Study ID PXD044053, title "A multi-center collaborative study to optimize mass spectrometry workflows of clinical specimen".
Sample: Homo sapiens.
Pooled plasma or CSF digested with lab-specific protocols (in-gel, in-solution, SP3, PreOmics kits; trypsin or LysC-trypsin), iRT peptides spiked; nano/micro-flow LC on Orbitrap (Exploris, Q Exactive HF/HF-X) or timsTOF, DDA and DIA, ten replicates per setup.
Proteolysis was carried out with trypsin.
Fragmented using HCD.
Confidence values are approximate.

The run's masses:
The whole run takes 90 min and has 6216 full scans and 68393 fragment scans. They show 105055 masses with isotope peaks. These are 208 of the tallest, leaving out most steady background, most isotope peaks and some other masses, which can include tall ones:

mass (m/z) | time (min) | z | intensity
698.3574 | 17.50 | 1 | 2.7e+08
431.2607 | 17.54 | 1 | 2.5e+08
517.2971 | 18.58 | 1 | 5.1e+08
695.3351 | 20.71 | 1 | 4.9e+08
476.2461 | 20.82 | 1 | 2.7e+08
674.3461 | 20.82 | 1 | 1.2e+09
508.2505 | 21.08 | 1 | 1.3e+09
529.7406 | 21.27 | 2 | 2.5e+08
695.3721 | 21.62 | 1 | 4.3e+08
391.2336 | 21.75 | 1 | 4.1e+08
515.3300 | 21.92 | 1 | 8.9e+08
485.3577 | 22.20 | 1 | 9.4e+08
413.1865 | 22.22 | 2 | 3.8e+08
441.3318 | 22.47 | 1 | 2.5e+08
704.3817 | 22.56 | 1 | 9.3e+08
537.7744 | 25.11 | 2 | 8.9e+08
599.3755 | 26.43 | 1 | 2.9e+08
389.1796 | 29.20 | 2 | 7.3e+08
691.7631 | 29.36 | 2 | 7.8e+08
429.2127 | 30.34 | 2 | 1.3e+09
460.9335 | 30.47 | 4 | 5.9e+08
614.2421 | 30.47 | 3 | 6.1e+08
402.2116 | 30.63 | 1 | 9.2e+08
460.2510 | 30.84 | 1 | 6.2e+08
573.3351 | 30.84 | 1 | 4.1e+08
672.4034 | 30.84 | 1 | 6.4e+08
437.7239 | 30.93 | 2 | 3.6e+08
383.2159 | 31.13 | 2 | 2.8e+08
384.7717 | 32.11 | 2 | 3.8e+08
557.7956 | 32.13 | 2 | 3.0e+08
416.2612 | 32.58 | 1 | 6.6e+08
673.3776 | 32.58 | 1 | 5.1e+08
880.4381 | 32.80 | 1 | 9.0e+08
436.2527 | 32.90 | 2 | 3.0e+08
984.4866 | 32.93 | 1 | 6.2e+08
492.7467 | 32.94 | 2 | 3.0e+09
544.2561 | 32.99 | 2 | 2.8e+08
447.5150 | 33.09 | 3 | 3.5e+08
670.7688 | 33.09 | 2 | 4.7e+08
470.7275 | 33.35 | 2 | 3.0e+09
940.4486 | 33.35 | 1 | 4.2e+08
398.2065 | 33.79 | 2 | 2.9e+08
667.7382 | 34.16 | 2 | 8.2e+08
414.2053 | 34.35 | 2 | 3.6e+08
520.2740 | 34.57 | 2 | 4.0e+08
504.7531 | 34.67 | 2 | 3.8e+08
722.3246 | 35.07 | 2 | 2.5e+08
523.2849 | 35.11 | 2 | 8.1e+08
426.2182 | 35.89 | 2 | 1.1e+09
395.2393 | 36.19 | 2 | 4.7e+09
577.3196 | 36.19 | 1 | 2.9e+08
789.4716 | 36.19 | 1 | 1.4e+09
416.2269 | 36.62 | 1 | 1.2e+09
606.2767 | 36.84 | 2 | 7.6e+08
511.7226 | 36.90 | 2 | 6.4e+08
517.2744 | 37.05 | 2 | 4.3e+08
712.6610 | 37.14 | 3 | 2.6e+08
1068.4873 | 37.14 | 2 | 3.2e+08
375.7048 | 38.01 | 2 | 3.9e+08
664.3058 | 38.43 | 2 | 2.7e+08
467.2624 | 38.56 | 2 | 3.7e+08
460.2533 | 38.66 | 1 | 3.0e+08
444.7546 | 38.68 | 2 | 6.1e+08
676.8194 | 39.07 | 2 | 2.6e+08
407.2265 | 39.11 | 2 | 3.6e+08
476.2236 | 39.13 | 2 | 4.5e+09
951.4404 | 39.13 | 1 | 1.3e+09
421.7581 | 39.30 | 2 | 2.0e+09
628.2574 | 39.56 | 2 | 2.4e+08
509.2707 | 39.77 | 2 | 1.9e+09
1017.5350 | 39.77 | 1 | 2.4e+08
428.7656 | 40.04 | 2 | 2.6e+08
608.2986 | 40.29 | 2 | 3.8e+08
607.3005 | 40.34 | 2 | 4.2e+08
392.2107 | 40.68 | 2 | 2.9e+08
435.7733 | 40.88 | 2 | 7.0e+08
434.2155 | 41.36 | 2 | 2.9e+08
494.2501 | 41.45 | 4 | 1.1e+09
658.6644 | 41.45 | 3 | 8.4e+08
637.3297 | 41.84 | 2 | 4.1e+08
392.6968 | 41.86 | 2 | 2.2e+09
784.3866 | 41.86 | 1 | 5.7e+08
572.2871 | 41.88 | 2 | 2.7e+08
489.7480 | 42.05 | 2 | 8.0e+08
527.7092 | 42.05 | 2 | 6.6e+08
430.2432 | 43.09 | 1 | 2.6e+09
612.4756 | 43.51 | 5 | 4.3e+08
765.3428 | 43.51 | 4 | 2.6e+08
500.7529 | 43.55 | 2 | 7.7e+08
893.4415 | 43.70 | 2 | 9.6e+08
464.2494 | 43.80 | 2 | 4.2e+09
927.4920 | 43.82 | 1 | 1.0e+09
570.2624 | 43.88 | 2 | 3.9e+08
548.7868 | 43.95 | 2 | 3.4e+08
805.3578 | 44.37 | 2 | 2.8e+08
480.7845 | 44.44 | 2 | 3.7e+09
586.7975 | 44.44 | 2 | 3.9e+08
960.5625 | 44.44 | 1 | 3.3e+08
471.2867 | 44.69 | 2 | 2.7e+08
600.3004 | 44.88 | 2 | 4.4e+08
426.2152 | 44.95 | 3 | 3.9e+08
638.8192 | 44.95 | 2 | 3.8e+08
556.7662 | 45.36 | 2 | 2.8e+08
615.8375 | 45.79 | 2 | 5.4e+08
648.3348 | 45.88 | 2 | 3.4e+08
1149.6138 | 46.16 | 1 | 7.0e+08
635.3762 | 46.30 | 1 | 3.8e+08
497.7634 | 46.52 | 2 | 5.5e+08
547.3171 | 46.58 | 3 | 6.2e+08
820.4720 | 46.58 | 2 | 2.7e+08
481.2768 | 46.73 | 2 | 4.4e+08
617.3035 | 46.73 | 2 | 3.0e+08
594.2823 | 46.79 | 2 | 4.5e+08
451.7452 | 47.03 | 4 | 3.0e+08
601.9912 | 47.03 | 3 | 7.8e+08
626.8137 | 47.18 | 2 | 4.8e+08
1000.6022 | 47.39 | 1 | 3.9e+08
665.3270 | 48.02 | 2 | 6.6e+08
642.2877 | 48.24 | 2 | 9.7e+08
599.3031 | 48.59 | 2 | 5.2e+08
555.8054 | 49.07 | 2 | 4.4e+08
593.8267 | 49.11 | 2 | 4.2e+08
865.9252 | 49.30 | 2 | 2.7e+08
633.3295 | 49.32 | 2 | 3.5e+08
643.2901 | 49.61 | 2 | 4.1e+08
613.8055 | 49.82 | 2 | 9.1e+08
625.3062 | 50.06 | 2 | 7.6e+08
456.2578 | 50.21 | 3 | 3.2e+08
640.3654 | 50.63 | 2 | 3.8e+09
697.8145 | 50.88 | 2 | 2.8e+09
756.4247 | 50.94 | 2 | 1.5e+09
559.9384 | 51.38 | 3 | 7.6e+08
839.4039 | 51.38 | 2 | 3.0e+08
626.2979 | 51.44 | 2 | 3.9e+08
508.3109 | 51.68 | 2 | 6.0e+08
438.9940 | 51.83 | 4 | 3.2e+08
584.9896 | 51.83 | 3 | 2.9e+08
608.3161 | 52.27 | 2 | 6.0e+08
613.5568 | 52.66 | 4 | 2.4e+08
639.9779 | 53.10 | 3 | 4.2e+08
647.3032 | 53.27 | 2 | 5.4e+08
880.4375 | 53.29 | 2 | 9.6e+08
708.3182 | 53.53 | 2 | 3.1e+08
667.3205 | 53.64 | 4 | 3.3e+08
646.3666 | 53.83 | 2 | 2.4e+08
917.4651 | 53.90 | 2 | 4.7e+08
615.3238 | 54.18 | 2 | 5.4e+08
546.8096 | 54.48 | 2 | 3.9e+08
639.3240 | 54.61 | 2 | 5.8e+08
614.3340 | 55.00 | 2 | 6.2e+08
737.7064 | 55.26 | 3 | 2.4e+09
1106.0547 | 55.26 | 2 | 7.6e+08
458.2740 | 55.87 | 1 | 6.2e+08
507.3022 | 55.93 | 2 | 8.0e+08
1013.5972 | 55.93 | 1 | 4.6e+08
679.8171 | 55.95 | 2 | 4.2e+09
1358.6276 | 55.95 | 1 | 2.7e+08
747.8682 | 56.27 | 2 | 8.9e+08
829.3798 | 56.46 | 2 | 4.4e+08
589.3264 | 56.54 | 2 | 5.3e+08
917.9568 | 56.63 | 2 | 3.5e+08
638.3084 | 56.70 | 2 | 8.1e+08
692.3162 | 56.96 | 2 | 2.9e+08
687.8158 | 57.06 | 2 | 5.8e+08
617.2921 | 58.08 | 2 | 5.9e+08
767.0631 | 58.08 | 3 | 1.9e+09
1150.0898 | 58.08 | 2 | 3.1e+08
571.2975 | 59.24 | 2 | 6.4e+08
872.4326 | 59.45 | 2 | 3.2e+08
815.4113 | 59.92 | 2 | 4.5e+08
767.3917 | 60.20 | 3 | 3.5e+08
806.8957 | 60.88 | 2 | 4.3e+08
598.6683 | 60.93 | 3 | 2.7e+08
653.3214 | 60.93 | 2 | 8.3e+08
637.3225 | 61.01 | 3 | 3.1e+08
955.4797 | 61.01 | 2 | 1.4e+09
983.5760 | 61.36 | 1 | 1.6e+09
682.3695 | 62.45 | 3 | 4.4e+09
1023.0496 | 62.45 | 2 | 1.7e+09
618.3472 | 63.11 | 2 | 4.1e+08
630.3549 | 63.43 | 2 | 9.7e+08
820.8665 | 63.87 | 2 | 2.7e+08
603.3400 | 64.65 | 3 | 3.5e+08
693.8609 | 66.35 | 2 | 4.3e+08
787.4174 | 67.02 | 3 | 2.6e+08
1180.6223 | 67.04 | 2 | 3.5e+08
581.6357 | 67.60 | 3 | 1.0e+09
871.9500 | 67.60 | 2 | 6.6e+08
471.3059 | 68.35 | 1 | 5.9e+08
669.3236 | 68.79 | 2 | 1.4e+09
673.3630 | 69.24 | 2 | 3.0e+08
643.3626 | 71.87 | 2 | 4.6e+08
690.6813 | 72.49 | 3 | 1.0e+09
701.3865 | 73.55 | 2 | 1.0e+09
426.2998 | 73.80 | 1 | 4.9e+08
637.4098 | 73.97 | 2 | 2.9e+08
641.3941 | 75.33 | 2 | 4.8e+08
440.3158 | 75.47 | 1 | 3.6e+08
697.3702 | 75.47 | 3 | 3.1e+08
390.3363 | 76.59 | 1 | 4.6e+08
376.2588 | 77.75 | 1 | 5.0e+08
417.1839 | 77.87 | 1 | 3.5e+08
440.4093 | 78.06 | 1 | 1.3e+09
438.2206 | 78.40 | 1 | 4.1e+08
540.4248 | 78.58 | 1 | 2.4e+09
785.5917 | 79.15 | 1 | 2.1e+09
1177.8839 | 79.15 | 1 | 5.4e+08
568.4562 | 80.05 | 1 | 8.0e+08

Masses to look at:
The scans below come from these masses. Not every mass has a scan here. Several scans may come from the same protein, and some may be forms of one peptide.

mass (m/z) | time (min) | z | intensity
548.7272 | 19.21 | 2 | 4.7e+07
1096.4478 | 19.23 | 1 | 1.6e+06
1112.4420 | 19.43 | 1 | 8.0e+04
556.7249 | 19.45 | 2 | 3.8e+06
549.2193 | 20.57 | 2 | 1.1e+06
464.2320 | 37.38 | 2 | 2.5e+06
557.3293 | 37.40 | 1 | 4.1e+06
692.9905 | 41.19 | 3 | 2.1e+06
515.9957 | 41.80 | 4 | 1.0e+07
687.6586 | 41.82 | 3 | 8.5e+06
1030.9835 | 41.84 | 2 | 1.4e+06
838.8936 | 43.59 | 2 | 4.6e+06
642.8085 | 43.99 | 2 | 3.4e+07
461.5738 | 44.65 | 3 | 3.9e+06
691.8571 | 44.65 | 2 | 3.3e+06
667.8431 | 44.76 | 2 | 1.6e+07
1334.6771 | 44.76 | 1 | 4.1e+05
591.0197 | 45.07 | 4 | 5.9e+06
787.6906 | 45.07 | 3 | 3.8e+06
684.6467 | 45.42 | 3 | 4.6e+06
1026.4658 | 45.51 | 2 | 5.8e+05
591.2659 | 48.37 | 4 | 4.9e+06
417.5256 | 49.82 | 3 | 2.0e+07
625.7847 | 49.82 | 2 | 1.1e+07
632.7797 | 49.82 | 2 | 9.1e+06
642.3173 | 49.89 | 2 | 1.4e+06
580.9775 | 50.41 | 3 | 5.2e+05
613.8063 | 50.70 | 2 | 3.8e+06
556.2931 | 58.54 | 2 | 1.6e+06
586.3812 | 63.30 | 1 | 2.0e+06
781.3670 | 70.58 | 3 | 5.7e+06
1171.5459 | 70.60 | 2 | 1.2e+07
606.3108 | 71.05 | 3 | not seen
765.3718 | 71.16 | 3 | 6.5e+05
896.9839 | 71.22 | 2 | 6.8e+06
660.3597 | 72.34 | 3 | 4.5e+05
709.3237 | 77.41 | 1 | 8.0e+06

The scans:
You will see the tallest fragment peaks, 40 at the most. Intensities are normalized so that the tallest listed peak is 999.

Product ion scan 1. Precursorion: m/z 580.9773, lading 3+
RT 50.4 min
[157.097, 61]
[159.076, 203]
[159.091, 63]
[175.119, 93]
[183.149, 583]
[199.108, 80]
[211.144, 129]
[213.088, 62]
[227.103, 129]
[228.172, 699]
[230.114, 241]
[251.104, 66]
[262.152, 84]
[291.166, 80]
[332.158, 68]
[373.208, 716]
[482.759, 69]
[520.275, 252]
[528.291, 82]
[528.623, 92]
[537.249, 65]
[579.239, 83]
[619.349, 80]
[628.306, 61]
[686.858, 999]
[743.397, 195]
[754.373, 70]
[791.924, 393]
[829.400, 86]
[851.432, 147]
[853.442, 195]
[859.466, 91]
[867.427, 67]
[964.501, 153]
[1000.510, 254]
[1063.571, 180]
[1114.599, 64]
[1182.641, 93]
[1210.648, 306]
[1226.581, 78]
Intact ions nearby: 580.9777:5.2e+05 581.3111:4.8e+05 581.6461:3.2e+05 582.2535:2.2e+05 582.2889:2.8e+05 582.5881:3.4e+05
Fragment annotation:
m/z 159.076: b2
m/z 373.208: y3
m/z 520.275: y4
m/z 619.349: y5
m/z 686.858: y11^2
m/z 743.397: y12^2
m/z 754.373: internal PREEEI
m/z 791.924: y13^2
Matches: {"ASPLPREEEIVFPEK": "fairly high, 90%"}

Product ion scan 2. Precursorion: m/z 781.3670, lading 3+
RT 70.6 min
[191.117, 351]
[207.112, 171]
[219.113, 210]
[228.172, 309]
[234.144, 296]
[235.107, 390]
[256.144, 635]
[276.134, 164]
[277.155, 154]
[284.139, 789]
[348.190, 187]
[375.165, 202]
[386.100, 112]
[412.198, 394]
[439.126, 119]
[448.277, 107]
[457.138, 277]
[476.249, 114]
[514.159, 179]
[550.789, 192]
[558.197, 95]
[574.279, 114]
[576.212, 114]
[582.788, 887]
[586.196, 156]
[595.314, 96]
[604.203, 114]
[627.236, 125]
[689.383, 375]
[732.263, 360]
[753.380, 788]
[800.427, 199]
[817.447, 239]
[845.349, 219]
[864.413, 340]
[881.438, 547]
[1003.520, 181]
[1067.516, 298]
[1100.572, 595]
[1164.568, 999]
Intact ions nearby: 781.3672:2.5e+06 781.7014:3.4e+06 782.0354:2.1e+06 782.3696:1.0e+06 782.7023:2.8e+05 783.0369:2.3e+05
Fragment annotation:
m/z 191.117: a2
m/z 207.112: internal SF-28
m/z 219.113: b2
m/z 234.144: y2
m/z 235.107: internal SF
m/z 256.144: internal PW-28
m/z 276.134: internal FQ
m/z 277.155: internal IY
m/z 284.139: internal PW
m/z 348.190: internal IYA
m/z 386.100: internal FC[Trioxidation]S
m/z 412.198: internal PWQ
m/z 439.126: b4-18
m/z 448.277: y4
m/z 457.138: b4
m/z 476.249: internal SFQI
m/z 514.159: internal C[Trioxidation]SFQ
m/z 550.789: y10-64^2
m/z 574.279: y10-17^2
m/z 576.212: a5
m/z 582.788: y10^2
m/z 586.196: b5-18
m/z 595.314: y5
m/z 604.203: b5
m/z 689.383: y7-64
m/z 732.263: b6
m/z 753.380: y7
m/z 845.349: b7
m/z 864.413: y8-17
m/z 881.438: y8
m/z 1003.520: y9-64
m/z 1067.516: y9
m/z 1100.572: y10-64
m/z 1164.568: y10
Matches: {"AFC[Trioxidation]SFQIYAVPWQGTM[Oxidation]TLSK": "fairly high, 85%", "none of these": "very low, 15%"}

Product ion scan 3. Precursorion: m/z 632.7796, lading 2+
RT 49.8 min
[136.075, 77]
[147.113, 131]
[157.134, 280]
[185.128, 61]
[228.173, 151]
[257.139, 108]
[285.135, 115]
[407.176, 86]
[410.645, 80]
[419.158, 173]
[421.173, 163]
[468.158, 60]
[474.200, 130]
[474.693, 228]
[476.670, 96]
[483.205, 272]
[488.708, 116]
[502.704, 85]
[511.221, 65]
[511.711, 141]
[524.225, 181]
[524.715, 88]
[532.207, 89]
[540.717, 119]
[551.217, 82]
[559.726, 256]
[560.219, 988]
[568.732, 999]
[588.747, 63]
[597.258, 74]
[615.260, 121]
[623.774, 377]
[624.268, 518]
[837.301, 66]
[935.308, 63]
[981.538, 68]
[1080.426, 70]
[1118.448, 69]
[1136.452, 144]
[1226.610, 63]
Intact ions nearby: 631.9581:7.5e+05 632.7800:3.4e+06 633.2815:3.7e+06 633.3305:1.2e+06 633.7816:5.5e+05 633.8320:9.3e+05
Fragment annotation: no ion series assigned
Matches: unassigned

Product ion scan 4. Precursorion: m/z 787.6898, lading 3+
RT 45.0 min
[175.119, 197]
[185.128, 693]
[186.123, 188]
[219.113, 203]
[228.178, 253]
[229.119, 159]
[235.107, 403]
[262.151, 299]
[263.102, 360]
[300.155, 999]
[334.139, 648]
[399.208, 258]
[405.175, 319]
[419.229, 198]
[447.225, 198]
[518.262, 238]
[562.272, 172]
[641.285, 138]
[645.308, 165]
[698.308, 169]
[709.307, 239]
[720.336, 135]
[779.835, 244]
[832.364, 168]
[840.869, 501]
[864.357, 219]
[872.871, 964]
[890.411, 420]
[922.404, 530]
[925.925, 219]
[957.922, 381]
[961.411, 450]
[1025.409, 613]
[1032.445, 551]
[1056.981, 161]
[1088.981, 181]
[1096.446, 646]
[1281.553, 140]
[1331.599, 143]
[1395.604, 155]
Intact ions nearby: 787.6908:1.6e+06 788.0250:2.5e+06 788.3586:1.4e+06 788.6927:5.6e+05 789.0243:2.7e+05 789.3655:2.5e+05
Fragment annotation:
m/z 175.119: y1
m/z 185.128: b2
m/z 219.113: internal FA
m/z 229.119: internal LD
m/z 235.107: internal DF-28
m/z 262.151: y2
m/z 263.102: internal DF
m/z 300.155: b3
m/z 334.139: internal DFA
m/z 399.208: y3
m/z 419.229: a4
m/z 447.225: b4
m/z 518.262: b5
m/z 562.272: y4
m/z 641.285: y10^2
m/z 645.308: y5-64
m/z 698.308: y11^2
m/z 709.307: y5
m/z 779.835: y12^2
m/z 840.869: y14-64^2
m/z 864.357: y14-17^2
m/z 872.871: y14^2
m/z 922.404: y15^2
m/z 925.925: y16-64^2
m/z 957.922: y16^2
m/z 961.411: y8-64
m/z 1025.409: y8
m/z 1032.445: y9-64
m/z 1096.446: y9
m/z 1281.553: y10
m/z 1331.599: y11-64
m/z 1395.604: y11
Matches: {"ALDFAVGEYNK[Carbamidomethyl]ASNDM[Oxidation]YHSR": "fairly high, 90%"}

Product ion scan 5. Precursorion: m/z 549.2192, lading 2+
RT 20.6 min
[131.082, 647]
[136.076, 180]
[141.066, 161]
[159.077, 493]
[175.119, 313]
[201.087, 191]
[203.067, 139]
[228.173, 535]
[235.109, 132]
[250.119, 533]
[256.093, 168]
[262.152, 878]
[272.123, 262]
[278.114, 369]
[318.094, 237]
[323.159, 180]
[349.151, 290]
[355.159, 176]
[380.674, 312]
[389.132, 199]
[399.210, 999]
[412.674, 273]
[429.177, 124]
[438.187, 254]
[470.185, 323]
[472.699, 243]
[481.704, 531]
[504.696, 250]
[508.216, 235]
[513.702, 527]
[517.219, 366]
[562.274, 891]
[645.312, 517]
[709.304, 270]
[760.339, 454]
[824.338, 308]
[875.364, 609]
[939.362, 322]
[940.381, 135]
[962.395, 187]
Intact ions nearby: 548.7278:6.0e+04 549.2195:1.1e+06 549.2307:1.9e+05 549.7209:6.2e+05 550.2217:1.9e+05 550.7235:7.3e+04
Relative to scan 4, this peptide measures about 1263.62 Da lighter. Shared peaks include that scan's y1, y2, y3, y4 and y5.
Fragment annotation:
m/z 131.082: a2
m/z 136.076: imm Y
m/z 141.066: b2-18
m/z 159.077: b2
m/z 175.119: y1
m/z 203.067: internal SN[Deamidated]
m/z 256.093: b3-18
m/z 262.152: y2
m/z 318.094: internal SN[Deamidated]D
m/z 323.159: y5-64^2
m/z 355.159: y5^2
m/z 380.674: y6-64^2
m/z 389.132: b4
m/z 399.210: y3
m/z 412.674: y6^2
m/z 438.187: y7-64^2
m/z 470.185: y7^2
m/z 481.704: y8-64^2
m/z 504.696: y8-18^2
m/z 513.702: y8^2
m/z 517.219: prec-64^2
m/z 562.274: y4
m/z 645.312: y5-64
m/z 709.304: y5
m/z 760.339: y6-64
m/z 824.338: y6
m/z 875.364: y7-64
m/z 939.362: y7
m/z 962.395: y8-64
Matches: {"ASN[Deamidated]DM[Oxidation]YHSR": "high, 99%"}

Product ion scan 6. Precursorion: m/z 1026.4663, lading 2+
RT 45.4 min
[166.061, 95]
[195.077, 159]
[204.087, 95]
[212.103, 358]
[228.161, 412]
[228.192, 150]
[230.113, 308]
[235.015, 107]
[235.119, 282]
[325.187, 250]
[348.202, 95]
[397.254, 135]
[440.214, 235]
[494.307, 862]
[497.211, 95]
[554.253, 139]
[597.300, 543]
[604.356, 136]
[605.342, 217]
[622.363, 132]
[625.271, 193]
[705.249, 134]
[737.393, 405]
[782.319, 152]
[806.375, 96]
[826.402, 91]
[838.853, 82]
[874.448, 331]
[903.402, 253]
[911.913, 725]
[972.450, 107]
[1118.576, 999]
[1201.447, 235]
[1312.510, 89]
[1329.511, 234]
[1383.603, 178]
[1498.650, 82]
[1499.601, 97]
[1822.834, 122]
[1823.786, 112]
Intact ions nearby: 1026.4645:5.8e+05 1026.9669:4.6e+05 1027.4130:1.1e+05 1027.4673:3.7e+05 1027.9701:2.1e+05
Fragment annotation:
m/z 212.103: b2-18
m/z 230.113: b2
m/z 235.119: internal PH
m/z 325.187: internal PNL
m/z 348.202: internal PHL
m/z 397.254: y3
m/z 440.214: internal PNLD
m/z 494.307: y4
m/z 497.211: internal PFHD
m/z 554.253: internal PNLDN
m/z 605.342: y5-17
m/z 622.363: y5
m/z 625.271: internal PFHDQ
m/z 705.249: internal PNLDNC[Trioxidation]
m/z 737.393: y6
m/z 806.375: y13^2
m/z 874.448: y7
m/z 903.402: y15-17^2
m/z 911.913: y15^2
m/z 1118.576: y9
m/z 1383.603: y11
m/z 1498.650: y12
m/z 1822.834: y15
Matches: {"TQPNLDNC[Trioxidation]PFHDQPHLK": "fairly high, 90%"}

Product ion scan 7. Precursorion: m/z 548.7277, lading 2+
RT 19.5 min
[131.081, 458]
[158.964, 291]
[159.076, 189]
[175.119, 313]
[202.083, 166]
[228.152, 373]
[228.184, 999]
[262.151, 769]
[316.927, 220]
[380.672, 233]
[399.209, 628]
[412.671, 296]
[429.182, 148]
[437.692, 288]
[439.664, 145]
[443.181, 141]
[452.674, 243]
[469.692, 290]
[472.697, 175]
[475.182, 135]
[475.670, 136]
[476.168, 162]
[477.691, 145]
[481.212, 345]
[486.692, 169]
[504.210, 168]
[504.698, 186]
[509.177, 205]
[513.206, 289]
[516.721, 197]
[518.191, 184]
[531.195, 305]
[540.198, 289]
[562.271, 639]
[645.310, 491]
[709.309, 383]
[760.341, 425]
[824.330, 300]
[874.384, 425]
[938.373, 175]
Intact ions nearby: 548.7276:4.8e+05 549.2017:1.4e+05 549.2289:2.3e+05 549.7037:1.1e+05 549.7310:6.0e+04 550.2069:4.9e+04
Compared with scan 5, this peptide measures about 0.98 Da lighter. Recurring here: scan 5's b2, y1, y2, y3, y4, y5, y6 and y6^2. Moved by the same mass, divided by the ion's charge: that scan's y7 to 938.373, y7^2 to 469.692, y8^2 to 513.206.
Fragment annotation:
m/z 131.081: a2
m/z 159.076: b2
m/z 175.119: y1
m/z 202.083: internal SN
m/z 262.151: y2
m/z 380.672: y6-64^2
m/z 399.209: y3
m/z 412.671: y6^2
m/z 437.692: y7-64^2
m/z 469.692: y7^2
m/z 481.212: y8-64^2
m/z 504.210: y8-18^2
m/z 504.698: y8-17^2
m/z 513.206: y8^2
m/z 562.271: y4
m/z 645.310: y5-64
m/z 709.309: y5
m/z 760.341: y6-64
m/z 824.330: y6
m/z 874.384: y7-64
m/z 938.373: y7
Matches: {"ASNDM[Oxidation]YHSR": "high, 99%"}

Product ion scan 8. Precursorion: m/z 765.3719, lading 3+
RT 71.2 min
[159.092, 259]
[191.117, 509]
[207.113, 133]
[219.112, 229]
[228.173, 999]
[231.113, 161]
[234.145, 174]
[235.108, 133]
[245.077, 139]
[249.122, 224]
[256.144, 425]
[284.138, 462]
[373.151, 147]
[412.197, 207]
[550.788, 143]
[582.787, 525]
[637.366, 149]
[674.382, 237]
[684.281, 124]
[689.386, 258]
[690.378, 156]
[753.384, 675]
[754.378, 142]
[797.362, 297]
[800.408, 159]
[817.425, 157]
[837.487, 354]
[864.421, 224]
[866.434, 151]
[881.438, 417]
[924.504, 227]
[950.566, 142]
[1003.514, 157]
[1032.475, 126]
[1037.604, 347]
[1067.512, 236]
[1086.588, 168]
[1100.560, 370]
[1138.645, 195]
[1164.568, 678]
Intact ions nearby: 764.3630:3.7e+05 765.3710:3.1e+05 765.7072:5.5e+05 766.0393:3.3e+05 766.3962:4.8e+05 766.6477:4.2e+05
Against scan 2, the neutral mass is about 47.99 Da lighter. Recurring here: that scan's b2, y2, y7, y8, y9, y10 and y10^2. Shifted by that mass: that scan's b6 to 684.281, b7 to 797.362.
Fragment annotation:
m/z 159.092: imm W
m/z 191.117: a2
m/z 219.112: b2
m/z 234.145: y2
m/z 412.197: internal PWQ
m/z 550.788: y10-64^2
m/z 582.787: y10^2
m/z 684.281: b6
m/z 753.384: y7
m/z 797.362: b7
m/z 881.438: y8
m/z 1003.514: y9-64
m/z 1067.512: y9
m/z 1164.568: y10
Matches: {"AFCSFQIYAVPWQGTM[Oxidation]TLSK": "fairly high, 90%"}

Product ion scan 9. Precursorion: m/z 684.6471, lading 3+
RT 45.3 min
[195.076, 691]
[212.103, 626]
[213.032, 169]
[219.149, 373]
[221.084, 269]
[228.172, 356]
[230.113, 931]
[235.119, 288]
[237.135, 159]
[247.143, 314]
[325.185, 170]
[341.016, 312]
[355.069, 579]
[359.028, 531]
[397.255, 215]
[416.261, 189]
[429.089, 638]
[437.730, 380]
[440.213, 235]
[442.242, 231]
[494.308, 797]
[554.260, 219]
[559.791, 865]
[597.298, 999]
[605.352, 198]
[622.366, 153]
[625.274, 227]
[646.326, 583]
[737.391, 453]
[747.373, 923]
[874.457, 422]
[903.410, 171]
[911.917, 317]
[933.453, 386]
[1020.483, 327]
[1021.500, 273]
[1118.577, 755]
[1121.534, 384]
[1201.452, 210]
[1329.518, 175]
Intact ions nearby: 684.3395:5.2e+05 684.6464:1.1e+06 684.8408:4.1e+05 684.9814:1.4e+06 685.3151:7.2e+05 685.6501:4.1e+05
Fragment annotation:
m/z 212.103: b2-18
m/z 230.113: b2
m/z 325.185: internal PNL
m/z 397.255: y3
m/z 437.730: y7^2
m/z 440.213: internal PNLD
m/z 494.308: y4
m/z 554.260: internal PNLDN
m/z 559.791: y9^2
m/z 622.366: y5
m/z 625.274: internal PFHDQ
m/z 737.391: y6
m/z 874.457: y7
m/z 911.917: y15^2
m/z 1118.577: y9
Matches: {"TQPNLDNC[Trioxidation]PFHDQPHLK": "very low, 35%", "none of these": "medium, 65%"}

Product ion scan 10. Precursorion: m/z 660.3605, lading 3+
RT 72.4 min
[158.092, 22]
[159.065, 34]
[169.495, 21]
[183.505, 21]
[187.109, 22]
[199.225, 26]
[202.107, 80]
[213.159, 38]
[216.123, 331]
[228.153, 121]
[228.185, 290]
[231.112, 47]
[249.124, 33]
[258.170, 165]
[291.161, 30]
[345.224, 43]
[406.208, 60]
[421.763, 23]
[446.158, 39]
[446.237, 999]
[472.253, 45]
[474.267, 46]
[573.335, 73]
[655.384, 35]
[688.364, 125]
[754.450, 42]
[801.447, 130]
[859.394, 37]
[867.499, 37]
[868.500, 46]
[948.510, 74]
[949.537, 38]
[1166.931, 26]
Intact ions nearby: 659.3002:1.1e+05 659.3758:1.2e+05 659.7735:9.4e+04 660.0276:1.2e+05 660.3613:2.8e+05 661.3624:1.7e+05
Fragment annotation:
m/z 158.092: y1-17
m/z 345.224: y3
m/z 474.267: y4
m/z 573.335: y5
m/z 655.384: b6
m/z 688.364: y6
m/z 754.450: b7
m/z 801.447: y7
m/z 868.500: b8
m/z 948.510: y8
Matches: {"K[Carboxymethyl]QIVAGVNYFLDVELGR": "medium, 75%", "none of these": "very low, 25%"}

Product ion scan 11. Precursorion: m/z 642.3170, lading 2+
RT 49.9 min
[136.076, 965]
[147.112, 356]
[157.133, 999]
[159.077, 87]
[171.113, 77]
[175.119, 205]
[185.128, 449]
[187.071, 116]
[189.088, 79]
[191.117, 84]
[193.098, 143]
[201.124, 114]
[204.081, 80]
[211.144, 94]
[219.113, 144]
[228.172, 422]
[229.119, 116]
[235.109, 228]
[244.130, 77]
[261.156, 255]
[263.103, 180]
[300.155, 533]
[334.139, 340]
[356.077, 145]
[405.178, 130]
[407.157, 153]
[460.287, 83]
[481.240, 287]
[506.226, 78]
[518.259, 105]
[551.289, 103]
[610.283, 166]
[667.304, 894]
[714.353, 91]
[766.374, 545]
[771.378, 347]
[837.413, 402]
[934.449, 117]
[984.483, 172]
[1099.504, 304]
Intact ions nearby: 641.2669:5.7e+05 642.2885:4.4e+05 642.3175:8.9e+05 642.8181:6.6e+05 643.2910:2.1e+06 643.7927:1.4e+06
Fragment annotation:
m/z 136.076: imm Y
m/z 147.112: y1
m/z 157.133: a2
m/z 171.113: internal AV
m/z 185.128: b2
m/z 191.117: internal FA-28
m/z 201.124: internal LD-28
m/z 219.113: internal FA
m/z 229.119: internal LD
m/z 235.109: internal DF-28
m/z 244.130: y2-17
m/z 261.156: y2
m/z 263.103: internal DF
m/z 300.155: b3
m/z 334.139: internal DFA
m/z 407.157: internal GE[Carbamidomethyl]Y
m/z 506.226: internal VGE[Carbamidomethyl]Y
m/z 518.259: b5
m/z 610.283: y4
m/z 667.304: y5
m/z 766.374: y6
m/z 837.413: y7
m/z 984.483: y8
m/z 1099.504: y9
Matches: {"ALDFAVGE[Carbamidomethyl]YNK": "very low, 30%", "none of these": "medium, 70%"}

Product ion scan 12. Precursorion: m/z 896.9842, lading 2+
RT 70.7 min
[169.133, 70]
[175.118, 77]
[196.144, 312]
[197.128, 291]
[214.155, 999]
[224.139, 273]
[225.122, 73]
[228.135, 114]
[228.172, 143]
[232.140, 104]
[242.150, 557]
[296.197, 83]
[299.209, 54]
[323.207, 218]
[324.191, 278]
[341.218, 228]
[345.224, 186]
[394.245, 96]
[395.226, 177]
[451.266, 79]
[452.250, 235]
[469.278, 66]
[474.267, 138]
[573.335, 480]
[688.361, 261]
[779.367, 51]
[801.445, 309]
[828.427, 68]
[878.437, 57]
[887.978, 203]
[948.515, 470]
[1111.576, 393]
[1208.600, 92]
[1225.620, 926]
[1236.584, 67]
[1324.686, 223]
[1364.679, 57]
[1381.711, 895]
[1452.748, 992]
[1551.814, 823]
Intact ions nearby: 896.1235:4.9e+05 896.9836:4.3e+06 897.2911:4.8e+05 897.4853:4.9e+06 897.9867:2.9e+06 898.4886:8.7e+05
Fragment annotation:
m/z 175.118: y1
m/z 214.155: a2
m/z 224.139: b2-18
m/z 225.122: b2-17
m/z 228.135: internal VAG
m/z 232.140: y2
m/z 242.150: b2
m/z 323.207: b3-18
m/z 324.191: b3-17
m/z 341.218: b3
m/z 345.224: y3
m/z 394.245: b4-18
m/z 395.226: b4-17
m/z 451.266: b5-18
m/z 452.250: b5-17
m/z 469.278: b5
m/z 474.267: y4
m/z 573.335: y5
m/z 688.361: y6
m/z 801.445: y7
m/z 828.427: b8-17
m/z 887.978: prec-18^2
m/z 948.515: y8
m/z 1111.576: y9
m/z 1208.600: y10-17
m/z 1225.620: y10
m/z 1324.686: y11
m/z 1364.679: y12-17
m/z 1381.711: y12
m/z 1452.748: y13
m/z 1551.814: y14
Matches: {"QIVAGVNYFLDVELGR": "high, 99%"}

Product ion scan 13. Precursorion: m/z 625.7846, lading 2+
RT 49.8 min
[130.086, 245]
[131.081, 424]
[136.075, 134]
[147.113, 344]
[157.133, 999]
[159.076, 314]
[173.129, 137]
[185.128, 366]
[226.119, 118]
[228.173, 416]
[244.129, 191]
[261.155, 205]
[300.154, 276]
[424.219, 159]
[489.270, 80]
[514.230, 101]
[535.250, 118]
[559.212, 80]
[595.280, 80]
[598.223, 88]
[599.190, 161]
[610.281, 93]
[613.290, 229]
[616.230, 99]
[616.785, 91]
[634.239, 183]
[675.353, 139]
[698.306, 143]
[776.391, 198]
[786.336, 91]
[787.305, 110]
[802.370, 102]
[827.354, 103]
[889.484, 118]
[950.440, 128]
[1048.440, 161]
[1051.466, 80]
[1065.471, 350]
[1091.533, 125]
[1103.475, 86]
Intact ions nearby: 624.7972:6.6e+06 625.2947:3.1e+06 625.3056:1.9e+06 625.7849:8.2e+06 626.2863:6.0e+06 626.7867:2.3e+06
Fragment annotation:
m/z 130.086: y1-17
m/z 136.075: imm Y
m/z 147.113: y1
m/z 157.133: a2
m/z 185.128: b2
m/z 244.129: y2-17
m/z 261.155: y2
m/z 300.154: b3
m/z 424.219: y3
m/z 559.212: y4-18
m/z 616.230: y5-18
m/z 616.785: prec-18^2
m/z 634.239: y5
m/z 786.336: y7-18
m/z 827.354: b8
m/z 1048.440: y9-18
Matches: {"ALDFAVGEYNK with an aluminium ion in place of three protons (+23.958 Da) (unlocalised)": "fairly high, 90%"}

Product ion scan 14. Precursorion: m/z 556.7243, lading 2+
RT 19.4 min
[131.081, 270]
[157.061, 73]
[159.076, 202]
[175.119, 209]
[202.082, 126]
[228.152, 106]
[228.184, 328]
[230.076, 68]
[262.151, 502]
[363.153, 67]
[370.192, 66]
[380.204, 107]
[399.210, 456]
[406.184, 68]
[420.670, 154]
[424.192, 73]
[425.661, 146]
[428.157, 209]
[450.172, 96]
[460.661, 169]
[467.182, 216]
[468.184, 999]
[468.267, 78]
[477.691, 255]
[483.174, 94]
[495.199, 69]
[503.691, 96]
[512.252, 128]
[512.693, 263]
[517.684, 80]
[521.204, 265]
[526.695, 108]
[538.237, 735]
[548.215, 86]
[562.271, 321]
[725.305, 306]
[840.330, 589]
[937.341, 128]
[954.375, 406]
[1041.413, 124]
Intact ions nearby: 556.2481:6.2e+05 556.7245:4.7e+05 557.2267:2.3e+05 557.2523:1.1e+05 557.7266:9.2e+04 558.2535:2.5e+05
Relative to scan 7, this peptide measures about 15.99 Da heavier. The peaks in common include that scan's b2, y1, y2, y3 and y4. Shifted by that mass, divided by the ion's charge: that scan's y5 to 725.305, y6 to 840.330, y6^2 to 420.670, y7 to 954.375, y7^2 to 477.691.
Fragment annotation:
m/z 131.081: a2
m/z 159.076: b2
m/z 175.119: y1
m/z 202.082: internal SN
m/z 230.076: internal ND
m/z 262.151: y2
m/z 363.153: y5^2
m/z 399.210: y3
m/z 420.670: y6^2
m/z 460.661: b8-18^2
m/z 477.691: y7^2
m/z 512.693: y8-17^2
m/z 521.204: y8^2
m/z 548.215: prec-17^2
m/z 562.271: y4
m/z 725.305: y5
m/z 840.330: y6
m/z 937.341: y7-17
m/z 954.375: y7
m/z 1041.413: y8
Matches: {"ASNDM[Dioxidation]YHSR": "fairly high, 90%"}

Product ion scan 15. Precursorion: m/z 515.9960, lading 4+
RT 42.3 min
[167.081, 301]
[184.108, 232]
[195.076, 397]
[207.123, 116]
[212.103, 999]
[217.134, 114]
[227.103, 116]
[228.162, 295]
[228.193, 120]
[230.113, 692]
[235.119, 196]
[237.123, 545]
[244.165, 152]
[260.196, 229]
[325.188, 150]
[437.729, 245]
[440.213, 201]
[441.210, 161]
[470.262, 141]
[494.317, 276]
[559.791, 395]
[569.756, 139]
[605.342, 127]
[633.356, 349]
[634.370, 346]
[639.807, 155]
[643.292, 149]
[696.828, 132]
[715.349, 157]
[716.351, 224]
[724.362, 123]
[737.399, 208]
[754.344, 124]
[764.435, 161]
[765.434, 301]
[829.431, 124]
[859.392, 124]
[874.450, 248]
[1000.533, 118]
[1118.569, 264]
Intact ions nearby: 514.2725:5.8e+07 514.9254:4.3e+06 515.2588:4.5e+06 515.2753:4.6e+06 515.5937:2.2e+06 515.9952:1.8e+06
Compared with scan 6, this peptide measures about 9.04 Da heavier. Shared peaks include that scan's b2, y6, y7 and y9.
Fragment annotation:
m/z 207.123: internal PH-28
m/z 212.103: b2-18
m/z 230.113: b2
m/z 235.119: internal PH
m/z 260.196: y2
m/z 325.188: internal PNL
m/z 437.729: y7^2
m/z 440.213: internal PNLD
m/z 441.210: b4
m/z 559.791: y9^2
m/z 605.342: y5-17
m/z 639.807: y10^2
m/z 696.828: y11^2
m/z 737.399: y6
m/z 754.344: y12^2
m/z 859.392: y14-17^2
m/z 874.450: y7
m/z 1118.569: y9
Matches: {"TQPNLDNC[Carbamidomethyl]PFHDQPHLK": "high, 99%"}

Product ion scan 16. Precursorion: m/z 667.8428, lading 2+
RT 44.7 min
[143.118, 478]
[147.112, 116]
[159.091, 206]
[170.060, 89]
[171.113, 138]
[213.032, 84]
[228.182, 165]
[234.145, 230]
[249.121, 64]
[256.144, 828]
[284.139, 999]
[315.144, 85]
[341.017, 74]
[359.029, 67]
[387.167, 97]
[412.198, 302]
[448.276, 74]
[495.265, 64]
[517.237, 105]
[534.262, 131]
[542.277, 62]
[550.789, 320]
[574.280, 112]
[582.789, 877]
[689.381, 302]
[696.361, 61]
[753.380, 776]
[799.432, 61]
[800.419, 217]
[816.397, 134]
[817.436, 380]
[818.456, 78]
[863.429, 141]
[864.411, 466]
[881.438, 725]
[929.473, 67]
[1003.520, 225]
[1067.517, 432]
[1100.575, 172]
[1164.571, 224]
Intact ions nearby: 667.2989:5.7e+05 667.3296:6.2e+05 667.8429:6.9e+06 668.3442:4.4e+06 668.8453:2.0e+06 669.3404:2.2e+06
Relative to scan 8, the neutral mass is about 959.42 Da lighter. The peaks in common include that scan's y2, y7, y8, y9, y10 and y10^2.
Fragment annotation:
m/z 143.118: a2
m/z 147.112: y1
m/z 159.091: imm W
m/z 171.113: b2
m/z 234.145: y2
m/z 256.144: internal PW-28
m/z 284.139: internal PW
m/z 315.144: internal WQ
m/z 412.198: internal PWQ
m/z 448.276: y4
m/z 534.262: y9^2
m/z 550.789: y10-64^2
m/z 574.280: y10-17^2
m/z 582.789: y10^2
m/z 689.381: y7-64
m/z 696.361: y6
m/z 753.380: y7
m/z 817.436: y8-64
m/z 863.429: y8-18
m/z 864.411: y8-17
m/z 881.438: y8
m/z 1003.520: y9-64
m/z 1067.517: y9
m/z 1100.575: y10-64
m/z 1164.571: y10
Matches: {"AVPWQGTM[Oxidation]TLSK": "high, 99%"}

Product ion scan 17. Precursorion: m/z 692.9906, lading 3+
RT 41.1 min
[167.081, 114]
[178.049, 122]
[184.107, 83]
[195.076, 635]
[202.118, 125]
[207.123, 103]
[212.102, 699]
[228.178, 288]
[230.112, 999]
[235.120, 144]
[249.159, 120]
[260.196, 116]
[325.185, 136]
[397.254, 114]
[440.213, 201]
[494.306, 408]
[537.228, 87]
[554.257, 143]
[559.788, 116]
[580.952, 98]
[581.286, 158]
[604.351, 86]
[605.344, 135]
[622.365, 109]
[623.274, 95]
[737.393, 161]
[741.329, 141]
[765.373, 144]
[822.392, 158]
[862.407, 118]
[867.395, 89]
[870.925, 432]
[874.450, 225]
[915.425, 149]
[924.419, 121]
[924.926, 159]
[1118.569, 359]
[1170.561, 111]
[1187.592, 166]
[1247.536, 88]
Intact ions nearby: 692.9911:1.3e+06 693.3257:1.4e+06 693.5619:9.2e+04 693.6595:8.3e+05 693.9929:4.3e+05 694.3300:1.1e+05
Compared with scan 15, the neutral mass is about 16.00 Da heavier. Shared peaks include scan 15's b2, y2, y6, y7, y9 and y9^2.
Fragment annotation:
m/z 202.118: a2
m/z 207.123: internal PH-28
m/z 212.102: b2-18
m/z 230.112: b2
m/z 235.120: internal PH
m/z 260.196: y2
m/z 397.254: y3
m/z 494.306: y4
m/z 559.788: y9^2
m/z 605.344: y5-17
m/z 622.365: y5
m/z 737.393: y6
m/z 874.450: y7
m/z 915.425: y15-18^2
m/z 924.419: y15^2
m/z 924.926: y15^2 isotope
m/z 1118.569: y9
Matches: {"TQP[Oxidation]NLDNC[Carbamidomethyl]PFHDQPHLK": "medium, 70%", "none of these": "very low, 30%"}

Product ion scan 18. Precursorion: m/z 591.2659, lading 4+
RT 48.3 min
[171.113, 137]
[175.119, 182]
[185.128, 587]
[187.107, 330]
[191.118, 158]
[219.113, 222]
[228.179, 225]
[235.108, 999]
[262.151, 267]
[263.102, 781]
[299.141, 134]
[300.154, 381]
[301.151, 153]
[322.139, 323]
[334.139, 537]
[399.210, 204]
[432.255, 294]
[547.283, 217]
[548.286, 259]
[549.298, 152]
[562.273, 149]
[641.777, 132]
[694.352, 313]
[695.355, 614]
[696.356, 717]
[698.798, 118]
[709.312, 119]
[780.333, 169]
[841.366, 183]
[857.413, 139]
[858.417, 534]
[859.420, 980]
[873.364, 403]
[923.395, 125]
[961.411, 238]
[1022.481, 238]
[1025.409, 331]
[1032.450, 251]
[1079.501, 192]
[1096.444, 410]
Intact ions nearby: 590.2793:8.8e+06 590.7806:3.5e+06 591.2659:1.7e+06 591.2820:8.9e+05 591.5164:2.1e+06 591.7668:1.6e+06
Relative to scan 4, this peptide measures about 0.99 Da heavier. Recurring here: that scan's b3, y1, y2, y3, y4, y5, y8 and y9. Shifted by that mass, divided by the ion's charge: scan 4's y10^2 to 641.777, y11^2 to 698.798, y12^2 to 780.333, y14^2 to 873.364.
Fragment annotation:
m/z 175.119: y1
m/z 185.128: b2
m/z 262.151: y2
m/z 300.154: b3
m/z 334.139: internal DFA
m/z 399.210: y3
m/z 562.273: y4
m/z 641.777: y10^2
m/z 698.798: y11^2
m/z 709.312: y5
m/z 780.333: y12^2
m/z 841.366: y14-64^2
m/z 873.364: y14^2
m/z 961.411: y8-64
m/z 1025.409: y8
m/z 1032.450: y9-64
m/z 1096.444: y9
Matches: {"ALDFAVGEYNK[Carboxymethyl]ASNDM[Oxidation]YHSR": "medium, 75%", "none of these": "very low, 25%"}

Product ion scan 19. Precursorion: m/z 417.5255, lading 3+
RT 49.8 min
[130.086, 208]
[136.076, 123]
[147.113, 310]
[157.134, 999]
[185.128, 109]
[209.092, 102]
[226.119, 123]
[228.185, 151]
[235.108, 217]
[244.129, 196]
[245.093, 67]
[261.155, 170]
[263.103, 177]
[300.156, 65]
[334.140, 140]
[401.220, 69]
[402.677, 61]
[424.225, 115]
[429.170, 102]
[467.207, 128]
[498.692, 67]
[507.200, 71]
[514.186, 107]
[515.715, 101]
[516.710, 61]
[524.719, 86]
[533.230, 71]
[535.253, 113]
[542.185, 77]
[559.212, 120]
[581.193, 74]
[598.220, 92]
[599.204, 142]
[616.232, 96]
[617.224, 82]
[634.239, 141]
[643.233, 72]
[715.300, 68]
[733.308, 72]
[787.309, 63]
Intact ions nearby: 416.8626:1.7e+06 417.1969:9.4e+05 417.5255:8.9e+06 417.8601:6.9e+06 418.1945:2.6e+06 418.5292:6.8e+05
Same neutral mass as scan 13, in a different charge state and at about the same time. Shared peaks include scan 13's b2, b3, y1, y2 and y5.
Fragment annotation:
m/z 130.086: y1-17
m/z 136.076: imm Y
m/z 147.113: y1
m/z 157.134: a2
m/z 185.128: b2
m/z 235.108: internal DF-28
m/z 244.129: y2-17
m/z 261.155: y2
m/z 263.103: internal DF
m/z 300.156: b3
m/z 334.140: internal DFA
m/z 402.677: y7^2
m/z 467.207: y8-18^2
m/z 524.719: y9-18^2
m/z 559.212: y4-18
m/z 616.232: y5-18
m/z 634.239: y5
m/z 715.300: y6-18
m/z 733.308: y6
Matches: {"ALDFAVGEYNK with an aluminium ion in place of three protons (+23.958 Da) (unlocalised)": "fairly high, 90%"}

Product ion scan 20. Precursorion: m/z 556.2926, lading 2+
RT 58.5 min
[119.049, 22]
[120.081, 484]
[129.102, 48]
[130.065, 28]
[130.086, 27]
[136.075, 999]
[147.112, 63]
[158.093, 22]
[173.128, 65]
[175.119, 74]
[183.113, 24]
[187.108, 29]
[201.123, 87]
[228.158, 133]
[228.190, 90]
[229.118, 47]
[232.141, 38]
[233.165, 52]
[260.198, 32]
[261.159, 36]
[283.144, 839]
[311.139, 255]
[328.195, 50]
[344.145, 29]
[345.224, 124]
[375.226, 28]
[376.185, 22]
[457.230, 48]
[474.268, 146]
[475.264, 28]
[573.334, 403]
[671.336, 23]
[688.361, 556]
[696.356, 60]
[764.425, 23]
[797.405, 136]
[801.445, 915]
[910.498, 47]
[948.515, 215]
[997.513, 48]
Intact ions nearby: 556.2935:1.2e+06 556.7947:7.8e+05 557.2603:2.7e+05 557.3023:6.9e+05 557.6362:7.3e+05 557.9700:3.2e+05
Against scan 12, the neutral mass is about 681.38 Da lighter. The peaks in common include scan 12's y1, y2, y3, y4, y5, y6, y7 and y8.
Fragment annotation:
m/z 120.081: imm F
m/z 136.075: imm Y
m/z 158.093: y1-17
m/z 175.119: y1
m/z 201.123: internal LD-28
m/z 229.118: internal LD
m/z 232.141: y2
m/z 233.165: internal FL-28
m/z 261.159: internal FL
m/z 283.144: a2
m/z 311.139: b2
m/z 328.195: y3-17
m/z 344.145: internal DVE
m/z 345.224: y3
m/z 376.185: internal FLD
m/z 457.230: internal LDVE
m/z 474.268: y4
m/z 573.334: y5
m/z 671.336: y6-17
m/z 688.361: y6
m/z 801.445: y7
m/z 948.515: y8
Matches: {"YFLDVELGR": "high, 99%"}

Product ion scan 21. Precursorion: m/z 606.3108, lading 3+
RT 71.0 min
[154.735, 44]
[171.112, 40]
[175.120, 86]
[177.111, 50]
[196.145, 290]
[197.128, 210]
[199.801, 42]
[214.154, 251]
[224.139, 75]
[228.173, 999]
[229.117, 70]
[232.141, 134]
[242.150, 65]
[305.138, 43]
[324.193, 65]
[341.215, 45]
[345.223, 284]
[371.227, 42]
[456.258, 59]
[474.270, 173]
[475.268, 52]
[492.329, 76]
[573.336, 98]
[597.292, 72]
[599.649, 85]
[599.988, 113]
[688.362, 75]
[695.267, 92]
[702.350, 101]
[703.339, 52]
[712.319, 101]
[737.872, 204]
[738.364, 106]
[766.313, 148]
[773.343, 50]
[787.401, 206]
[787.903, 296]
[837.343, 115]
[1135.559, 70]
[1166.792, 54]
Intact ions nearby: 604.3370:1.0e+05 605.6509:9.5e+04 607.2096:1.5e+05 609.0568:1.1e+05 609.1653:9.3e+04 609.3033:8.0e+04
Compared with scan 12, the neutral mass is about 23.96 Da heavier. Recurring here: that scan's b2, b3, y1, y2, y3, y4 and y5. Moved by the same mass: that scan's y6 to 712.319.
Fragment annotation:
m/z 175.120: y1
m/z 214.154: a2
m/z 224.139: b2-18
m/z 232.141: y2
m/z 242.150: b2
m/z 324.193: b3-17
m/z 341.215: b3
m/z 345.223: y3
m/z 456.258: y4-18
m/z 474.270: y4
m/z 573.336: y5
m/z 703.339: y12^2
m/z 712.319: y6
m/z 1135.559: y9
Matches: {"QIVAGVNYFLDVELGR, carrying an aluminium ion in place of three protons (+23.958 Da) at an undetermined site": "fairly high, 90%"}

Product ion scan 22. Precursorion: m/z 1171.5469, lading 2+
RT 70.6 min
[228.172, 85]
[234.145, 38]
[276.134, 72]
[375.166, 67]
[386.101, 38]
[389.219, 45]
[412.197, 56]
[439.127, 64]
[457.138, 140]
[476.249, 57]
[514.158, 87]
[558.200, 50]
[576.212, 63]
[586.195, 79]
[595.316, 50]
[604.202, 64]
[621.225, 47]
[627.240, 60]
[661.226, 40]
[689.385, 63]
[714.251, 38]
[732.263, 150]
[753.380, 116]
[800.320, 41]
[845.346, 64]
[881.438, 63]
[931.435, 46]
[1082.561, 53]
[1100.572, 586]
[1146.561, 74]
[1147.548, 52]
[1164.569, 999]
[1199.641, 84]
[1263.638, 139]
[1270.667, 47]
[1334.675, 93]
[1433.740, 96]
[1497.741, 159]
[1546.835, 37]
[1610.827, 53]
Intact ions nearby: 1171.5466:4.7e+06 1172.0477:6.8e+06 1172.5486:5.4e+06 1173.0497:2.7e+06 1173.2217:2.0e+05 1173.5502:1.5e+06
Same neutral mass as scan 2, in a different charge state and at about the same time. Recurring here: that scan's b5, b6, b7, y2, y5, y7, y8 and y10.
Fragment annotation:
m/z 234.145: y2
m/z 276.134: internal FQ
m/z 386.101: internal FC[Trioxidation]S
m/z 389.219: internal FQI
m/z 412.197: internal PWQ
m/z 439.127: b4-18
m/z 457.138: b4
m/z 476.249: internal SFQI
m/z 514.158: internal C[Trioxidation]SFQ
m/z 576.212: a5
m/z 586.195: b5-18
m/z 595.316: y5
m/z 604.202: b5
m/z 689.385: y7-64
m/z 714.251: b6-18
m/z 732.263: b6
m/z 753.380: y7
m/z 845.346: b7
m/z 881.438: y8
m/z 1100.572: y10-64
m/z 1146.561: y10-18
m/z 1147.548: y10-17
m/z 1164.569: y10
m/z 1199.641: y11-64
m/z 1263.638: y11
m/z 1334.675: y12
m/z 1433.740: y13-64
m/z 1497.741: y13
m/z 1610.827: y14
Matches: {"AFC[Trioxidation]SFQIYAVPWQGTM[Oxidation]TLSK": "fairly high, 85%", "none of these": "very low, 15%"}

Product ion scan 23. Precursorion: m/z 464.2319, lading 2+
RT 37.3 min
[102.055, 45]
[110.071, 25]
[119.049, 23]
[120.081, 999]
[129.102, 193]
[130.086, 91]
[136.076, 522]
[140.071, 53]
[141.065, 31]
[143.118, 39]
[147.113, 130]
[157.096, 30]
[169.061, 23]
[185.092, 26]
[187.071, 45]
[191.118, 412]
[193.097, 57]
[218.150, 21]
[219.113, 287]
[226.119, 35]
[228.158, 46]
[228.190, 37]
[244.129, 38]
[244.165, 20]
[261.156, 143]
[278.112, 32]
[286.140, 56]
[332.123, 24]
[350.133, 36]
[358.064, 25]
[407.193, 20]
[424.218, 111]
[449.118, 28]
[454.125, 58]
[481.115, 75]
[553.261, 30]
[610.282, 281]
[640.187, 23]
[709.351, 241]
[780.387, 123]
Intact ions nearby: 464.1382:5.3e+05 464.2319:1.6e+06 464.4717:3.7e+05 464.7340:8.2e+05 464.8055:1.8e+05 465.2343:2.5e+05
Compared with scan 13, the neutral mass is about 323.11 Da lighter. Shared peaks include that scan's y1, y2 and y3.
Fragment annotation:
m/z 102.055: imm E
m/z 120.081: imm F
m/z 129.102: y1-18
m/z 130.086: y1-17
m/z 136.076: imm Y
m/z 147.113: y1
m/z 157.096: internal VG
m/z 169.061: internal GE-18
m/z 187.071: internal GE
m/z 191.118: a2
m/z 219.113: b2
m/z 244.129: y2-17
m/z 261.156: y2
m/z 278.112: internal YN
m/z 286.140: internal VGE
m/z 332.123: internal GEY-18
m/z 350.133: internal GEY
m/z 407.193: y3-17
m/z 424.218: y3
m/z 553.261: y4
m/z 610.282: y5
m/z 709.351: y6
m/z 780.387: y7
Matches: {"FAVGEYNK": "high, 99%"}

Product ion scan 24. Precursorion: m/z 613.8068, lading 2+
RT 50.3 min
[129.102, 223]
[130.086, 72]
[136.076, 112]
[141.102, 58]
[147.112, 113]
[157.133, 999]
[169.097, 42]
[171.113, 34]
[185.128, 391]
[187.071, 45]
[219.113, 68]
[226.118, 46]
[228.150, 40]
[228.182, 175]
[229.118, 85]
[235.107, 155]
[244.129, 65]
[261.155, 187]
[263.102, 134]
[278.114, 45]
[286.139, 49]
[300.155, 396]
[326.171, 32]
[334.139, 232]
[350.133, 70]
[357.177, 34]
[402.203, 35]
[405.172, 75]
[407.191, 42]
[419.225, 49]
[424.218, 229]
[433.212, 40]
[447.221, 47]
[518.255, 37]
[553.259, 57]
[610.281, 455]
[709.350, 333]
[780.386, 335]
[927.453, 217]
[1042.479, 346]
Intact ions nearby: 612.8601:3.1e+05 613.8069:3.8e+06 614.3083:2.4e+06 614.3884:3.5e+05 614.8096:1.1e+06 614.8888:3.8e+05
Compared with scan 13, this peptide measures about 23.96 Da lighter. Shared peaks include that scan's b2, b3, y1, y2 and y3. Moved by the same mass: scan 13's y5 to 610.281.
Fragment annotation:
m/z 129.102: y1-18
m/z 130.086: y1-17
m/z 136.076: imm Y
m/z 147.112: y1
m/z 157.133: a2
m/z 171.113: internal AV
m/z 185.128: b2
m/z 187.071: internal GE
m/z 219.113: internal FA
m/z 229.118: internal LD
m/z 235.107: internal DF-28
m/z 244.129: y2-17
m/z 261.155: y2
m/z 263.102: internal DF
m/z 278.114: internal YN
m/z 286.139: internal VGE
m/z 300.155: b3
m/z 334.139: internal DFA
m/z 350.133: internal GEY
m/z 357.177: internal AVGE
m/z 407.191: y3-17
m/z 419.225: a4
m/z 424.218: y3
m/z 447.221: b4
m/z 518.255: b5
m/z 553.259: y4
m/z 610.281: y5
m/z 709.350: y6
m/z 780.386: y7
m/z 927.453: y8
m/z 1042.479: y9
Matches: {"ALDFAVGEYNK": "high, 99%"}

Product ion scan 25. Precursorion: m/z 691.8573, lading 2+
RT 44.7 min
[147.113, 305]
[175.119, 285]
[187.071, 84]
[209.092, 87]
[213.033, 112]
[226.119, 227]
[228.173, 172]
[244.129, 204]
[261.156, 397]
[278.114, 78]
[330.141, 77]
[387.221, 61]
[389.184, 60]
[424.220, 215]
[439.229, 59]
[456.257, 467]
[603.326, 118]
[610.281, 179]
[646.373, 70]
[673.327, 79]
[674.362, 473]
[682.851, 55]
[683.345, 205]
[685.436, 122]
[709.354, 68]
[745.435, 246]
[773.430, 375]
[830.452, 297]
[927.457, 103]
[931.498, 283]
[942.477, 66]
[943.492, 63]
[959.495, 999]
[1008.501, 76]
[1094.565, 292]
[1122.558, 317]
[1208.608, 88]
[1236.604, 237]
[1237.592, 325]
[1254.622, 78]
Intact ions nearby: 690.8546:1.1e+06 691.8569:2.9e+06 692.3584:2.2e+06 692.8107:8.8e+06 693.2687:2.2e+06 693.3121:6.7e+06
Against scan 24, the neutral mass is about 156.10 Da heavier. Shared peaks include that scan's y1, y2, y3, y5, y6 and y8. Shifted by that mass: scan 24's b3 to 456.257 (b4 here), b4 to 603.326 (b5 here), b5 to 674.362 (b6 here).
Fragment annotation:
m/z 147.113: y1
m/z 187.071: internal GE
m/z 244.129: y2-17
m/z 261.156: y2
m/z 278.114: internal YN
m/z 387.221: b7^2
m/z 424.220: y3
m/z 439.229: b4-17
m/z 456.257: b4
m/z 603.326: b5
m/z 610.281: y5
m/z 674.362: b6
m/z 682.851: prec-18^2
m/z 683.345: prec-17^2
m/z 709.354: y6
m/z 745.435: a7
m/z 773.430: b7
m/z 830.452: b8
m/z 927.457: y8
m/z 931.498: a9
m/z 942.477: b9-17
m/z 959.495: b9
m/z 1094.565: a10
m/z 1122.558: b10
m/z 1208.608: a11
m/z 1236.604: b11
Matches: {"RALDFAVGEYNK": "high, 99%"}

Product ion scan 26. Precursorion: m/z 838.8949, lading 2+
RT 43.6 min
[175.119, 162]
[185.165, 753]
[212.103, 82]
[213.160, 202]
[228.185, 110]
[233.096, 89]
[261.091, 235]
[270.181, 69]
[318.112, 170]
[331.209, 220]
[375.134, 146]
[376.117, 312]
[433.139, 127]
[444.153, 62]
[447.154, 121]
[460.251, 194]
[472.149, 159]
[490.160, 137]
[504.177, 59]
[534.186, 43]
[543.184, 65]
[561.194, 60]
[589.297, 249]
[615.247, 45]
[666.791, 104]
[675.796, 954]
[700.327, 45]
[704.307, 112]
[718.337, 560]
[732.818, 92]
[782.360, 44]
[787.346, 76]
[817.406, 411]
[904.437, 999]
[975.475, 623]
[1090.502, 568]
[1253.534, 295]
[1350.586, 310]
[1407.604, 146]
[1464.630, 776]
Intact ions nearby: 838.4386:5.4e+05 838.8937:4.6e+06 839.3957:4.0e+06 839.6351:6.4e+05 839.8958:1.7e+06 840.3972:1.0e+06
Fragment annotation:
m/z 175.119: y1
m/z 185.165: a2
m/z 212.103: internal GGP
m/z 213.160: b2
m/z 233.096: internal PM[Dioxidation]-28
m/z 261.091: internal PM[Dioxidation]
m/z 270.181: b3
m/z 318.112: internal GPM[Dioxidation]
m/z 331.209: y3
m/z 375.134: internal GGPM[Dioxidation]
m/z 376.117: internal PM[Dioxidation]D
m/z 433.139: internal GPM[Dioxidation]D
m/z 447.154: internal PM[Dioxidation]DA
m/z 460.251: y4
m/z 534.186: internal PM[Dioxidation]DAS
m/z 589.297: y5
m/z 666.791: y12-18^2
m/z 675.796: y12^2
m/z 700.327: y6-18
m/z 704.307: y13^2
m/z 718.337: y6
m/z 732.818: y14^2
m/z 782.360: y15^2
m/z 817.406: y7
m/z 904.437: y8
m/z 975.475: y9
m/z 1090.502: y10
m/z 1253.534: y11
m/z 1350.586: y12
m/z 1407.604: y13
m/z 1464.630: y14
Matches: {"LVGGPM[Dioxidation]DASVEEEGVR": "fairly high, 90%"}

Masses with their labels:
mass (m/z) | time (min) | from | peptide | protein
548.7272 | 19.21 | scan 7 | ASNDM[Oxidation]YHSR | CST3
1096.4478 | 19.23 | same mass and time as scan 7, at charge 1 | ASNDM[Oxidation]YHSR | CST3
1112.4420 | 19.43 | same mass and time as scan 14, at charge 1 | ASNDM[Dioxidation]YHSR | CST3
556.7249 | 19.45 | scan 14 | ASNDM[Dioxidation]YHSR | CST3
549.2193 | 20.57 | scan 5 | ASN[Deamidated]DM[Oxidation]YHSR | CST3
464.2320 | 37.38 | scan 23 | FAVGEYNK | CST3
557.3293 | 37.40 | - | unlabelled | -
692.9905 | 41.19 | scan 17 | TQP[Oxidation]NLDNC[Carbamidomethyl]PFHDQPHLK (uncertain) | CST3, if the peptide is right
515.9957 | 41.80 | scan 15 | TQPNLDNC[Carbamidomethyl]PFHDQPHLK | CST3
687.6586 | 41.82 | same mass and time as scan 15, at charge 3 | TQPNLDNC[Carbamidomethyl]PFHDQPHLK | CST3
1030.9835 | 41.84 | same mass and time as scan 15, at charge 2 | TQPNLDNC[Carbamidomethyl]PFHDQPHLK | CST3
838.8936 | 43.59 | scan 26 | LVGGPM[Dioxidation]DASVEEEGVR | CST3
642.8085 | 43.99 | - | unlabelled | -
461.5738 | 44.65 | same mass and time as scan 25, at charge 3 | RALDFAVGEYNK | CST3
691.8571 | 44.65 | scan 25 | RALDFAVGEYNK | CST3
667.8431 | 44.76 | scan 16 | AVPWQGTM[Oxidation]TLSK | CST3
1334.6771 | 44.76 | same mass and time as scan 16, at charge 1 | AVPWQGTM[Oxidation]TLSK | CST3
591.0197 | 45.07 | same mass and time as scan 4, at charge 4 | ALDFAVGEYNK[Carbamidomethyl]ASNDM[Oxidation]YHSR | CST3
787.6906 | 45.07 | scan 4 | ALDFAVGEYNK[Carbamidomethyl]ASNDM[Oxidation]YHSR | CST3
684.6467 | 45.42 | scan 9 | TQPNLDNC[Trioxidation]PFHDQPHLK (only a guess) | CST3, if the peptide is right
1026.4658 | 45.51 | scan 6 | TQPNLDNC[Trioxidation]PFHDQPHLK | CST3
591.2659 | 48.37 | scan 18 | ALDFAVGEYNK[Carboxymethyl]ASNDM[Oxidation]YHSR (uncertain) | CST3, if the peptide is right
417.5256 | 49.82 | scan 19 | ALDFAVGEYNK + an aluminium ion in place of three protons (+23.958 Da) (site open) | CST3
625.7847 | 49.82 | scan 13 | ALDFAVGEYNK with an aluminium ion in place of three protons (+23.958 Da) (unlocalised) | CST3
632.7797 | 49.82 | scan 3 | unlabelled | -
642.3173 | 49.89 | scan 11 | ALDFAVGE[Carbamidomethyl]YNK (only a guess) | CST3, if the peptide is right
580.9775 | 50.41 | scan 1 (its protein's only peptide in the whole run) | ASPLPREEEIVFPEK | ADAMTS4 (rests on one peptide)
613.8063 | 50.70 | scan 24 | ALDFAVGEYNK | CST3
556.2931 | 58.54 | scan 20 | YFLDVELGR | CST3
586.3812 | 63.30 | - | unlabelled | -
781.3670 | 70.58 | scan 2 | AFC[Trioxidation]SFQIYAVPWQGTM[Oxidation]TLSK | CST3
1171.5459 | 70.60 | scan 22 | AFC[Trioxidation]SFQIYAVPWQGTM[Oxidation]TLSK | CST3
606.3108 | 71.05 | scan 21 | QIVAGVNYFLDVELGR plus an aluminium ion in place of three protons (+23.958 Da), site not determined | CST3
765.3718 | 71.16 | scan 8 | AFCSFQIYAVPWQGTM[Oxidation]TLSK | CST3
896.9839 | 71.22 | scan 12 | QIVAGVNYFLDVELGR | CST3
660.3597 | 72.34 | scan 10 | K[Carboxymethyl]QIVAGVNYFLDVELGR (uncertain) | CST3, if the peptide is right
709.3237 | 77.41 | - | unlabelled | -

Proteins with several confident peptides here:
- Scans 2, 4, 5, 6, 7, 8, 12, 13, 14, 15, 16, 19, 20, 21, 22, 23, 24, 25 and 26: 11 peptides of Cystatin-C (CST3, P01034). These scans cover residues 35-71, 81-96, 102-118 and 121-140 of its 146 residues. Scans 9, 10, 11, 17 and 18 may belong here too.